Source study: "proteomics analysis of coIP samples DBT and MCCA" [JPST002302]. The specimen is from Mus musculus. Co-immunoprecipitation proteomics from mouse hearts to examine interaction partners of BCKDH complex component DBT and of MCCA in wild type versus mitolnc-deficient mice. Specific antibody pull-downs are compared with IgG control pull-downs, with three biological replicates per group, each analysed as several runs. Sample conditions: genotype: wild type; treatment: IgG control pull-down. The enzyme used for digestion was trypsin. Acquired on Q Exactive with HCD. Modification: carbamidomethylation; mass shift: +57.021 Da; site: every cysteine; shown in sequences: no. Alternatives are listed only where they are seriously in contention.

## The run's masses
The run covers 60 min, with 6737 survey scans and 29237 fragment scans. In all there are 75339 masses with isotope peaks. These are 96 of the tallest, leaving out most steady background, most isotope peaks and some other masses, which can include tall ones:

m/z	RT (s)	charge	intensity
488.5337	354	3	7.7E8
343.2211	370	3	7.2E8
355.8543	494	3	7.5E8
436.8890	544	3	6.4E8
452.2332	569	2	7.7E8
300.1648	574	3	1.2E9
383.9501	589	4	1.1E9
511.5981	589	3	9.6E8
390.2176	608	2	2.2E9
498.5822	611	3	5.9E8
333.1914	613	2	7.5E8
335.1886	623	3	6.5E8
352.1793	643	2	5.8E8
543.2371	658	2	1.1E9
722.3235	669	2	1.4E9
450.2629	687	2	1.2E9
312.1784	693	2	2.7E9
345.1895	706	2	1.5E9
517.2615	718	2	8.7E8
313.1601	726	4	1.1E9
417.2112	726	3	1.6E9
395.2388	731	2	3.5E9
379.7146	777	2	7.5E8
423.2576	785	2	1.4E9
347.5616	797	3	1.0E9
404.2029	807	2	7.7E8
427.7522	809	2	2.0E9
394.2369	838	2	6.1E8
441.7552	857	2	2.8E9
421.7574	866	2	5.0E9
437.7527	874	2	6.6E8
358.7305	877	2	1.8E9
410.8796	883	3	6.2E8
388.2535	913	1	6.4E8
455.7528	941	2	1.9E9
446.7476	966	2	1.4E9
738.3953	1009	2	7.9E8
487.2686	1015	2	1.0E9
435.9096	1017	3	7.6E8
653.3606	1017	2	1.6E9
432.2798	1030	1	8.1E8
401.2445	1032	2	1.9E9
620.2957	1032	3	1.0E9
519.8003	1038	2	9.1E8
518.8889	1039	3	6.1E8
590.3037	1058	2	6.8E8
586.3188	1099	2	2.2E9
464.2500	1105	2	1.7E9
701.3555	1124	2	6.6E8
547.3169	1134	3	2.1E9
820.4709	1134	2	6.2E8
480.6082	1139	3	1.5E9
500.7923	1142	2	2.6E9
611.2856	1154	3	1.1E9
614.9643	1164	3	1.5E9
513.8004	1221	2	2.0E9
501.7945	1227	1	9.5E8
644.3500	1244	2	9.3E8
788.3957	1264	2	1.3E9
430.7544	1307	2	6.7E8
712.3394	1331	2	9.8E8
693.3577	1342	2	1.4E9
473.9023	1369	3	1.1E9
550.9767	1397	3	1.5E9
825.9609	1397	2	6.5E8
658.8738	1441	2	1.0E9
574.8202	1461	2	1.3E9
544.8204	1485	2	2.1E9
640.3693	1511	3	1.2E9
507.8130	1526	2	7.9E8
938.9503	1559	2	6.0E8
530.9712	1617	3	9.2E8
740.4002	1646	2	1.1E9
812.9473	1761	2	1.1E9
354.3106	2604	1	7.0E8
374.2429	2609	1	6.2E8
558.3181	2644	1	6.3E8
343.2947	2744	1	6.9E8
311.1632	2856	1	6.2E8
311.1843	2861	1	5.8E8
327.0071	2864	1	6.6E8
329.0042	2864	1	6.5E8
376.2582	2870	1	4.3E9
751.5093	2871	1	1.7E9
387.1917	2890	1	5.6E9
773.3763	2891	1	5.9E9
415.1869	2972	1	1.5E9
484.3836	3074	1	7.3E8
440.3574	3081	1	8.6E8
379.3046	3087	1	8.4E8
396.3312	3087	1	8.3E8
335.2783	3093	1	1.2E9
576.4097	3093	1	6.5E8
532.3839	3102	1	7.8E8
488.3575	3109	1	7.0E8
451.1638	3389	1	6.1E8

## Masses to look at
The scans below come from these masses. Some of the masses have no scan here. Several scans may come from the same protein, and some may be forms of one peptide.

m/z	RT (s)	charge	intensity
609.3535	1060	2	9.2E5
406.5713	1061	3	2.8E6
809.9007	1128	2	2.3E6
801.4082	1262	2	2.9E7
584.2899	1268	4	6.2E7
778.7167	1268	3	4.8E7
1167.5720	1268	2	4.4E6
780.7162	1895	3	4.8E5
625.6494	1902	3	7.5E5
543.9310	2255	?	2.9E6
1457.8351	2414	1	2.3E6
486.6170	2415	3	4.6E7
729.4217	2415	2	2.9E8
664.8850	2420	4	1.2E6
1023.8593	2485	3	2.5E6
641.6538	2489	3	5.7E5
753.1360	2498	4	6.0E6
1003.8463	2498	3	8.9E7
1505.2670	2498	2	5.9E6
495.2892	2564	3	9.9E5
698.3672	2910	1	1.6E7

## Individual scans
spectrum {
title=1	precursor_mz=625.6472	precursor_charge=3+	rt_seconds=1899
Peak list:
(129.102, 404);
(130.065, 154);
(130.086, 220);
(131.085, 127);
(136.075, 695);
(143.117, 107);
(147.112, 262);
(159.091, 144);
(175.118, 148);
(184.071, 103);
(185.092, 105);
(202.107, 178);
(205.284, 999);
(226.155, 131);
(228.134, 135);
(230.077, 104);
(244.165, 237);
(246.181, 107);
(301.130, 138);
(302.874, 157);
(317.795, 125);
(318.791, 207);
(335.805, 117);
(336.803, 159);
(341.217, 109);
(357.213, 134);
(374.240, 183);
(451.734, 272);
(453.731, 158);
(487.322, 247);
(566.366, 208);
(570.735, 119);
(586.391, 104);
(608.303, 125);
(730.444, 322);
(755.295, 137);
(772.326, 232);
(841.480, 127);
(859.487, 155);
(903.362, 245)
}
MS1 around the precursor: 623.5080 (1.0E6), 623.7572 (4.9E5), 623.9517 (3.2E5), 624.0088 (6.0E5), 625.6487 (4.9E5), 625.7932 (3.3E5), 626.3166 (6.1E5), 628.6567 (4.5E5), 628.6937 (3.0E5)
Labelled peaks: 129.102 y1-H2O, 130.086 y1-NH3, 136.075 imm. Y, 147.112 y1, 228.134 int. IN, 230.077 b2, 244.165 y4(2+), 301.130 int. YH, 341.217 int. INL, 357.213 y3-NH3, 374.240 y3, 487.322 y4, 586.391 y5, 730.444 y7, 755.295 b6-NH3, 772.326 b6, 841.480 y8-H2O, 859.487 y8, 903.362 b7
Proposed peptide: NDLYHEMIESGVINLK
Probability correct: 99%
From: ATP synthase F(1) complex catalytic subunit beta, mitochondrial (Atp5f1b, P56480)

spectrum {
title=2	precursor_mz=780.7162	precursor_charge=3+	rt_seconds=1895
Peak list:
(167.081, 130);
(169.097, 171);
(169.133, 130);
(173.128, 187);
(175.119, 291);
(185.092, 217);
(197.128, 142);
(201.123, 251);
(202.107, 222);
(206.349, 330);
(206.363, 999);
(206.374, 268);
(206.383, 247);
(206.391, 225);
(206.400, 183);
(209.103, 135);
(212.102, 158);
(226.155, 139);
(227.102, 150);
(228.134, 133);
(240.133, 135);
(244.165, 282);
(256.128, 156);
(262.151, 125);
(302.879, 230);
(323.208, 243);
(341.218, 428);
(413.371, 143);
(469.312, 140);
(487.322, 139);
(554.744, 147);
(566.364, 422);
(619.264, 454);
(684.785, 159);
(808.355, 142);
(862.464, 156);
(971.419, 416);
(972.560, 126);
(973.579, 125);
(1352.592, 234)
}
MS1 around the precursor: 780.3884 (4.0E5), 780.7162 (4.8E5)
Labelled peaks: 244.165 y4(2+), 341.218 int. INL, 469.312 y4-H2O, 487.322 y4, 554.744 b9(2+), 619.264 b10(2+), 684.785 b11(2+), 808.355 b7, 971.419 b8
Proposed peptide: TREGNDLYHEMIESGVINLK + a sodium ion in place of a proton (+21.982 Da) (site open)
Probability correct: 40%
From: ATP synthase F(1) complex catalytic subunit beta, mitochondrial (Atp5f1b, P56480), if the peptide is right

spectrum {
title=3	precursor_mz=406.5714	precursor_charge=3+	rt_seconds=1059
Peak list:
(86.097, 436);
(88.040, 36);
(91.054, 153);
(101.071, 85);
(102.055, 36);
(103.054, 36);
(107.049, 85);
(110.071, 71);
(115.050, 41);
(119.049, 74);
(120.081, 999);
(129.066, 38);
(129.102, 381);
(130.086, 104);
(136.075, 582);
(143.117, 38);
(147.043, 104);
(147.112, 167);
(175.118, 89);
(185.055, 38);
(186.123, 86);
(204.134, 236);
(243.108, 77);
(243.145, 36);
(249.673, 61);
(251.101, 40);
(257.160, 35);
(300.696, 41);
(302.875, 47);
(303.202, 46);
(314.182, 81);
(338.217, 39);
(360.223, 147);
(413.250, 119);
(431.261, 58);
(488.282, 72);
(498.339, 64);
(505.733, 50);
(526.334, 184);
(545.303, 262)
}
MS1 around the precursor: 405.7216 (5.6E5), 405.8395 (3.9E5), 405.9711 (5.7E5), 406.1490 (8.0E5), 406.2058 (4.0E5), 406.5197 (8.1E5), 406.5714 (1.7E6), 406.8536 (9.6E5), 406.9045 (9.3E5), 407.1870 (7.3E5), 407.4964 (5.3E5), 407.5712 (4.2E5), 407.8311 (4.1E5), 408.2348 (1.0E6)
Labelled peaks: 86.097 imm. L/I, 101.071 int. GA-CO, 115.050 b2, 120.081 imm. F, 129.066 int. GA, 129.102 y1-H2O, 130.086 y1-NH3, 147.112 y1, 186.123 y2-H2O, 204.134 y2, 243.108 int. GGAG, 243.145 b3, 303.202 y3, 338.217 b4-H2O, 360.223 y4, 413.250 b5, 431.261 y5, 488.282 y6, 498.339 a6, 526.334 b6, 545.303 y7
Proposed peptide: GGKIGLFGGAGVGK
Probability correct: 99%
From: ATP synthase F(1) complex catalytic subunit beta, mitochondrial (Atp5f1b, P56480)

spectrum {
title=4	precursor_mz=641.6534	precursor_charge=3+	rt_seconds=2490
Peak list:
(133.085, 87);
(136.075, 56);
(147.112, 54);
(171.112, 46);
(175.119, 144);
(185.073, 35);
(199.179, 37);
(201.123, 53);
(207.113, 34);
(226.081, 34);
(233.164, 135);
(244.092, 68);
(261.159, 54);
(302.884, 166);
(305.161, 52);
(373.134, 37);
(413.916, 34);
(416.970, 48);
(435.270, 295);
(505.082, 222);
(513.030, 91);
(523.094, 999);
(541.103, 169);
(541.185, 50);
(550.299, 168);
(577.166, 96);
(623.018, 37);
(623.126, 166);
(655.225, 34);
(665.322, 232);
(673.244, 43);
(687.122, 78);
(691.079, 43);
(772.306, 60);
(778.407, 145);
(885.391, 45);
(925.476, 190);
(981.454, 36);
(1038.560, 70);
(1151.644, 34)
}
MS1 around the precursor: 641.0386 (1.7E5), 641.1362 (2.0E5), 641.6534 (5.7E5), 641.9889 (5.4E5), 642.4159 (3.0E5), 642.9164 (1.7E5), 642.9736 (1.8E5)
Labelled peaks: 175.119 y1, 226.081 b2-H2O, 244.092 b2, 305.161 y2-NH3, 373.134 b3, 435.270 y3, 541.185 b5-NH3, 550.299 y4, 655.225 b6-H2O, 665.322 y5, 673.244 b6, 772.306 b7, 778.407 y6, 885.391 b8, 925.476 y7, 981.454 b9-NH3, 1038.560 y8, 1151.644 y9
Proposed peptide: DQEGQDVLLFIDN[Deamidated]IFR
Probability correct: 99%
From: ATP synthase F(1) complex catalytic subunit beta, mitochondrial (Atp5f1b, P56480)

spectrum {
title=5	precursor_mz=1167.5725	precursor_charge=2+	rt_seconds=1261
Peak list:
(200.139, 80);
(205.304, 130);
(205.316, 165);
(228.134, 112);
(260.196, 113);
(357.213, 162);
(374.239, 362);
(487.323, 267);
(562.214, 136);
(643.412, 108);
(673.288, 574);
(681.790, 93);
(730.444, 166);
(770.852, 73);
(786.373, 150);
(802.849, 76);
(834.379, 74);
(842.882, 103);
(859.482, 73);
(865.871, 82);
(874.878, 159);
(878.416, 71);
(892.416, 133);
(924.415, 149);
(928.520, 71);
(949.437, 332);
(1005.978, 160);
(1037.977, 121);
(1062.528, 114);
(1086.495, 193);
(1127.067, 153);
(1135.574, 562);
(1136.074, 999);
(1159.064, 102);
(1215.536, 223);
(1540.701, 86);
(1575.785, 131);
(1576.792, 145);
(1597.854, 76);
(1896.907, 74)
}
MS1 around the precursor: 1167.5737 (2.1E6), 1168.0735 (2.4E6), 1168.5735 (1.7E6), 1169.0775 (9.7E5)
Relative to scan 1, the neutral mass is about 459.21 Da heavier. Shared peaks include that scan's y3, y4, y7 and y8.
Labelled peaks: 200.139 int. IN-CO, 228.134 int. IN, 260.196 y2, 357.213 y3-NH3, 374.239 y3, 487.323 y4, 643.412 y6, 673.288 b6, 681.790 b11(2+), 730.444 y7, 786.373 b7, 802.849 b13(2+), 859.482 y8, 865.871 b15-H2O(2+), 874.878 b15(2+), 924.415 b16(2+), 949.437 b8, 1037.977 b18(2+), 1086.495 b9, 1135.574 precursor-CH4SO(2+), 1136.074 precursor-CH4SO(2+) iso1, 1159.064 precursor-NH3(2+), 1215.536 b10, 1540.701 b13-CH4SO, 1597.854 y14-CH4SO, 1896.907 b17-CH4SO
Proposed peptide: TREGNDLYHEM[Oxidation]IESGVINLK
Probability correct: 99%
From: ATP synthase F(1) complex catalytic subunit beta, mitochondrial (Atp5f1b, P56480)

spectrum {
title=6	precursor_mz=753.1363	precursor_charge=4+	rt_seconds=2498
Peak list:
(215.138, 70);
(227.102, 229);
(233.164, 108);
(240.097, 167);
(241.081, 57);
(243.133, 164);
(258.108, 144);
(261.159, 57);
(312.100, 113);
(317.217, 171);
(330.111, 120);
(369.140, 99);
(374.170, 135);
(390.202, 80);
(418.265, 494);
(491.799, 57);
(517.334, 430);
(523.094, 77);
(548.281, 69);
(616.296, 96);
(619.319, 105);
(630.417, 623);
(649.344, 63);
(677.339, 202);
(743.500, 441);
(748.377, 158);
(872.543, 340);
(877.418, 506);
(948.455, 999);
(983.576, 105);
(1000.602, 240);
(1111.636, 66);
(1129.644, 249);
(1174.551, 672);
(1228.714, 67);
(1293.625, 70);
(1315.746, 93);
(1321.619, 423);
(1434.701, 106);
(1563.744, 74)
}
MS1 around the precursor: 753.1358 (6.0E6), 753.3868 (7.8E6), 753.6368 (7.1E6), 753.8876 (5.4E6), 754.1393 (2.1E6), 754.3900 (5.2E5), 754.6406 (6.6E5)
Labelled peaks: 215.138 int. IE-CO, 227.102 int. PE, 233.164 int. FI-CO, 240.097 int. EQ-H2O, 243.133 int. IE, 258.108 int. EQ, 261.159 int. FI, 317.217 y3, 374.170 int. PEF, 390.202 int. EFI, 418.265 y4, 491.799 y9-H2O(2+), 517.334 y5, 548.281 int. PIHAE, 616.296 int. PEFIE, 619.319 int. PIHAEA, 630.417 y6, 649.344 a6, 677.339 b6, 743.500 y7, 748.377 b7, 872.543 y8, 877.418 b8, 948.455 b9, 983.576 y9-NH3, 1000.602 y9, 1111.636 y10-H2O, 1129.644 y10, 1174.551 b11, 1228.714 y11, 1293.625 a12, 1315.746 y12, 1321.619 b12, 1434.701 b13, 1563.744 b14
Proposed peptide: [Gln->pyro-Glu]-QFAPIHAEAPEFIEMSVEQEILVTGIK
Probability correct: 99%
From: ATP synthase F(1) complex catalytic subunit beta, mitochondrial (Atp5f1b, P56480)

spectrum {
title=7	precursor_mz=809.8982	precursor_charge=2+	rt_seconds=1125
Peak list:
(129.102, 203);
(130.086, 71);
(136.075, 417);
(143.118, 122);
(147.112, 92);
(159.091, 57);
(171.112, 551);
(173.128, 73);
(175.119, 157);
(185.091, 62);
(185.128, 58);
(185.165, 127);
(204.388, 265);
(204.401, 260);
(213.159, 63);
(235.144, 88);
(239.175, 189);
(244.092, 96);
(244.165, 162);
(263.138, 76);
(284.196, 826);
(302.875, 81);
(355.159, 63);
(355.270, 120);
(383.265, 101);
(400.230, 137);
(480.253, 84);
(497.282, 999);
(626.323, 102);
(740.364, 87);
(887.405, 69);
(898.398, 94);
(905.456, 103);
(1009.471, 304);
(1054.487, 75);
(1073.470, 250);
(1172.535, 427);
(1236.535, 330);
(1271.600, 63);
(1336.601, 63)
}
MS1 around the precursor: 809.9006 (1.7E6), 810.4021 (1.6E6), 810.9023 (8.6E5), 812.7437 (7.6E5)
Labelled peaks: 136.075 imm. Y, 143.118 a2, 171.112 b2, 175.119 y1, 185.128 int. AL, 185.165 int. LV-CO, 213.159 int. LV, 235.144 int. VY-CO, 244.092 int. NE, 263.138 int. VY, 284.196 b3, 355.270 a4, 383.265 b4, 400.230 y4, 480.253 y5-NH3, 497.282 y5, 626.323 y6, 740.364 y7, 887.405 y8, 1009.471 y10-CH4SO, 1073.470 y10, 1172.535 y11-CH4SO, 1236.535 y11, 1271.600 y12-CH4SO
Proposed peptide: VALVYGQ[Deamidated]M[Oxidation]NEPPGAR
Probability correct: 95%
From: ATP synthase F(1) complex catalytic subunit beta, mitochondrial (Atp5f1b, P56480)

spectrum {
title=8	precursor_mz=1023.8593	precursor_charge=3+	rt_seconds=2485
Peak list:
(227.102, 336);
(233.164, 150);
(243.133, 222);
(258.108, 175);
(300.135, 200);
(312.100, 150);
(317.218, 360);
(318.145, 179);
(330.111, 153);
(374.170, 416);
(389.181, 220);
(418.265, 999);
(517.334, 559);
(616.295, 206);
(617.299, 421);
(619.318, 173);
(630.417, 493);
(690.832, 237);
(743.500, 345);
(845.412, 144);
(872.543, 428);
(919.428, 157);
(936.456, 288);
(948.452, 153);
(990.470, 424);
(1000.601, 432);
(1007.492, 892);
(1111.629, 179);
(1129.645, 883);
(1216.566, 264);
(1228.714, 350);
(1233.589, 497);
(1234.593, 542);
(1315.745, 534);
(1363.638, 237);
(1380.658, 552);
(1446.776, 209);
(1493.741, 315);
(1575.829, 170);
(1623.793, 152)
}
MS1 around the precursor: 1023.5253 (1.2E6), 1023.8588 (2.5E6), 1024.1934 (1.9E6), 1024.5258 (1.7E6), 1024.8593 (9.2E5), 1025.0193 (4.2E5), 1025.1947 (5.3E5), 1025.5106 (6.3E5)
Labelled peaks: none made
Proposed peptide: unknown

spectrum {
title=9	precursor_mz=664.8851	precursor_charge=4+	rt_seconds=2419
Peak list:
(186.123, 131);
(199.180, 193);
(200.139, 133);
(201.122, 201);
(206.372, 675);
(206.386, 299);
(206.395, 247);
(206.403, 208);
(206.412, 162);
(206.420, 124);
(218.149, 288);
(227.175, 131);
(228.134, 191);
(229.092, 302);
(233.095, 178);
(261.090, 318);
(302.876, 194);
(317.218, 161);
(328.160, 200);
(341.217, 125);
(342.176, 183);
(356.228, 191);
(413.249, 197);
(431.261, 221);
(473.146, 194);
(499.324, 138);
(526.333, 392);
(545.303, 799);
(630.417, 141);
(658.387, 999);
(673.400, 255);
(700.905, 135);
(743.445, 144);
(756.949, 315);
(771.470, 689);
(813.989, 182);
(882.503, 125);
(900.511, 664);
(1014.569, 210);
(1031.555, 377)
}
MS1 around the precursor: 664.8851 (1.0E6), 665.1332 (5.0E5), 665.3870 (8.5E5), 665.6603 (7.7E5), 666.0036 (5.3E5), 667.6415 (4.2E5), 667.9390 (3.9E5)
Labelled peaks: 186.123 int. GK, 199.180 int. LI-CO, 200.139 y2-H2O, 201.122 y2-NH3, 218.149 y2, 227.175 int. LI, 228.134 int. IN, 229.092 int. NN, 233.095 int. ME-CO, 261.090 int. ME, 317.218 y3, 328.160 int. NNV, 341.217 int. LIN, 342.176 int. INN, 356.228 b4, 413.249 b5, 431.261 y4, 526.333 b6, 545.303 y5, 658.387 y6, 673.400 b7, 756.949 b17(2+), 771.470 y7, 882.503 y8-H2O, 900.511 y8, 1014.569 b12, 1031.555 y9
Proposed peptide: GGKIGLFGGAGVGKTVLIMELINNVAK
Probability correct: 99%
From: ATP synthase F(1) complex catalytic subunit beta, mitochondrial (Atp5f1b, P56480)

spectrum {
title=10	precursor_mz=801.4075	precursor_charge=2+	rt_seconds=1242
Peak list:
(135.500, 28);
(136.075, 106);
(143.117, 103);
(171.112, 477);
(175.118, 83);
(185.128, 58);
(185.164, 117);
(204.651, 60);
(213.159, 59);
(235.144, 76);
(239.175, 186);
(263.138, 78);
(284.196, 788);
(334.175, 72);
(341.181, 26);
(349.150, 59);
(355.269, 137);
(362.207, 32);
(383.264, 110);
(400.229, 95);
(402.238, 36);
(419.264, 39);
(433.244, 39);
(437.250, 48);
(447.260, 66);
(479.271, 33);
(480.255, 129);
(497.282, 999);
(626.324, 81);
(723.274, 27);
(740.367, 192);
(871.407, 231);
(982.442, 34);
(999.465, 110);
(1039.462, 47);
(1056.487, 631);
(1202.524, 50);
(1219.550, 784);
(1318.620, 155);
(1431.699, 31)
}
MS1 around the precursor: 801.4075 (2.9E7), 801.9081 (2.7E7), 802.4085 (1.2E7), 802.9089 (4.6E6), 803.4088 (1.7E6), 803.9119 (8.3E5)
Against scan 7, the neutral mass is about 16.98 Da lighter. Shared peaks include that scan's b2, b3, b4, y1, y4, y5, y6 and y7. Shifted by that mass: that scan's y10 to 1056.487, y11 to 1219.550.
Labelled peaks: 136.075 imm. Y, 143.117 a2, 171.112 b2, 175.118 y1, 185.128 int. AL, 185.164 int. LV-CO, 213.159 int. LV, 235.144 int. VY-CO, 263.138 int. VY, 284.196 b3, 349.150 int. YGQ, 355.269 a4, 383.264 b4, 400.229 y4, 433.244 int. LVYG, 447.260 int. ALVY, 480.255 y5-NH3, 497.282 y5, 626.324 y6, 740.367 y7, 871.407 y8, 982.442 y9-NH3, 999.465 y9, 1039.462 y10-NH3, 1056.487 y10, 1202.524 y11-NH3, 1219.550 y11, 1318.620 y12, 1431.699 y13
Proposed peptide: VALVYGQMNEPPGAR
Probability correct: 99%
From: ATP synthase F(1) complex catalytic subunit beta, mitochondrial (Atp5f1b, P56480)

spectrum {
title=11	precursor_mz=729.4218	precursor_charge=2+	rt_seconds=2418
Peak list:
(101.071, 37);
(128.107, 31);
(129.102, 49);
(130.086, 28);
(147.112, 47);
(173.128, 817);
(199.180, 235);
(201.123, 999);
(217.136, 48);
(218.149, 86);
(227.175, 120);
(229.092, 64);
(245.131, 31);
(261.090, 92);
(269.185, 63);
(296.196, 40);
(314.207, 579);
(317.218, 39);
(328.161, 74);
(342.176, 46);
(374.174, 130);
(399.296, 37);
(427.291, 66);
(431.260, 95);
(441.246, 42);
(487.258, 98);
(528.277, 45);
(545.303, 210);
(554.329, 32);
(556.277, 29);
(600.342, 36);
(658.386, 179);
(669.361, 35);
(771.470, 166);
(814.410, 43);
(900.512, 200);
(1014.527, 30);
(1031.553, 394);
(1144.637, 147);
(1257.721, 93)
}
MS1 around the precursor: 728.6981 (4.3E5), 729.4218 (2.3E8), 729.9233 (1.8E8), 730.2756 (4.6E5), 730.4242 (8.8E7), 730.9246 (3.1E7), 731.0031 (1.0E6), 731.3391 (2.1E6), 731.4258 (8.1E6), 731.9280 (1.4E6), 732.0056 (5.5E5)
Compared with scan 9, the neutral mass is about 1198.68 Da lighter. Shared peaks include scan 9's y2, y3, y4, y5, y6, y7, y8 and y9.
Labelled peaks: 129.102 y1-H2O, 130.086 y1-NH3, 147.112 y1, 173.128 a2, 199.180 int. LI-CO, 201.123 b2, 217.136 int. IM-CO, 218.149 y2, 227.175 int. LI, 229.092 int. NN, 245.131 int. IM, 261.090 int. ME, 296.196 b3-H2O, 314.207 b3, 317.218 y3, 328.161 int. NNV, 342.176 int. INN, 374.174 int. IME, 399.296 a4, 427.291 b4, 431.260 y4, 441.246 int. INNV, 487.258 int. LIME, 528.277 y5-NH3, 545.303 y5, 658.386 y6, 669.361 b6-H2O, 771.470 y7, 900.512 y8, 1014.527 y9-NH3, 1031.553 y9, 1144.637 y10, 1257.721 y11
Proposed peptide: TVLIMELINNVAK
Probability correct: 99%
From: ATP synthase F(1) complex catalytic subunit beta, mitochondrial (Atp5f1b, P56480)

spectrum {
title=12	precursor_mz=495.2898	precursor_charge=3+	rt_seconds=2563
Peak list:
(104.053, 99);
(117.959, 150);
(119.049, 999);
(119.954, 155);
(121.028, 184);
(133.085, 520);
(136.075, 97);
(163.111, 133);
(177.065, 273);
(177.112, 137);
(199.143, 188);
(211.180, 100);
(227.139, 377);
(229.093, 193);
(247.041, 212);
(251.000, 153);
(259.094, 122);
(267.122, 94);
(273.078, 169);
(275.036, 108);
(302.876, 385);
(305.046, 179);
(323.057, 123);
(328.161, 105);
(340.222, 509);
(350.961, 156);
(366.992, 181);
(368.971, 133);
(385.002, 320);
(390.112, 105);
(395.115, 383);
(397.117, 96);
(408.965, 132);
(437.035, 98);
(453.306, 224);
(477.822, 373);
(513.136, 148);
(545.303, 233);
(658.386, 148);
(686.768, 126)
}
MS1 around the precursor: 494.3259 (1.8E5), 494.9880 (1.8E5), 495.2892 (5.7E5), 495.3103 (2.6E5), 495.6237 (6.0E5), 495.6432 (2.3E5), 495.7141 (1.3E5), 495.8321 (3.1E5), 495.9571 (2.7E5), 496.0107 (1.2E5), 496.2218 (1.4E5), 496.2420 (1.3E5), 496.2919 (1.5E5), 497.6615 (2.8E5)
Labelled peaks: 104.053 imm. M, 199.143 a2, 227.139 b2, 328.161 int. NNV, 340.222 b3, 453.306 b4, 545.303 y5, 658.386 y6
Proposed peptide: [Delta:H(2)C(2)]-TVLIMELINNVAK
Probability correct: 40%
From: ATP synthase F(1) complex catalytic subunit beta, mitochondrial (Atp5f1b, P56480), if the peptide is right

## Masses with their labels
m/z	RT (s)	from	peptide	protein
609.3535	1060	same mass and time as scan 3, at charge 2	GGKIGLFGGAGVGK	Atp5f1b
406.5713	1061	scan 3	GGKIGLFGGAGVGK	Atp5f1b
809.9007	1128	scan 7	VALVYGQ[Deamidated]M[Oxidation]NEPPGAR	Atp5f1b
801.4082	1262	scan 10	VALVYGQMNEPPGAR	Atp5f1b
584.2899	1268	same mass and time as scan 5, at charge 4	TREGNDLYHEM[Oxidation]IESGVINLK	Atp5f1b
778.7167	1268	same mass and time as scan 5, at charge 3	TREGNDLYHEM[Oxidation]IESGVINLK	Atp5f1b
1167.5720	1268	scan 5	TREGNDLYHEM[Oxidation]IESGVINLK	Atp5f1b
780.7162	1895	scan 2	TREGNDLYHEMIESGVINLK with a sodium ion in place of a proton (+21.982 Da) (unlocalised) (only a guess)	Atp5f1b, if the peptide is right
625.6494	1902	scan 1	NDLYHEMIESGVINLK	Atp5f1b
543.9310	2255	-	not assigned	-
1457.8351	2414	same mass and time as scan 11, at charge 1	TVLIMELINNVAK	Atp5f1b
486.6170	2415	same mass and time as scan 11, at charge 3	TVLIMELINNVAK	Atp5f1b
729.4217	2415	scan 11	TVLIMELINNVAK	Atp5f1b
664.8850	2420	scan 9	GGKIGLFGGAGVGKTVLIMELINNVAK	Atp5f1b
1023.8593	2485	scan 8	not assigned	-
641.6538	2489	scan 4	DQEGQDVLLFIDN[Deamidated]IFR	Atp5f1b
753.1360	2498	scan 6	[Gln->pyro-Glu]-QFAPIHAEAPEFIEMSVEQEILVTGIK	Atp5f1b
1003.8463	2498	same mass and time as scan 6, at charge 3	[Gln->pyro-Glu]-QFAPIHAEAPEFIEMSVEQEILVTGIK	Atp5f1b
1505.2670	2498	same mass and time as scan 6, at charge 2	[Gln->pyro-Glu]-QFAPIHAEAPEFIEMSVEQEILVTGIK	Atp5f1b
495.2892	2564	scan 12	[Delta:H(2)C(2)]-TVLIMELINNVAK (only a guess)	Atp5f1b, if the peptide is right
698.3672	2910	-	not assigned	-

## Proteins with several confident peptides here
- Scans 1, 3, 4, 5, 6, 7, 9, 10 and 11: 8 peptides of ATP synthase F(1) complex catalytic subunit beta, mitochondrial (Atp5f1b, P56480). These scans cover residues 162-188, 199-225, 240-259, 265-279 and 295-310 of its 529 residues. Scans 2 and 12 may belong here too.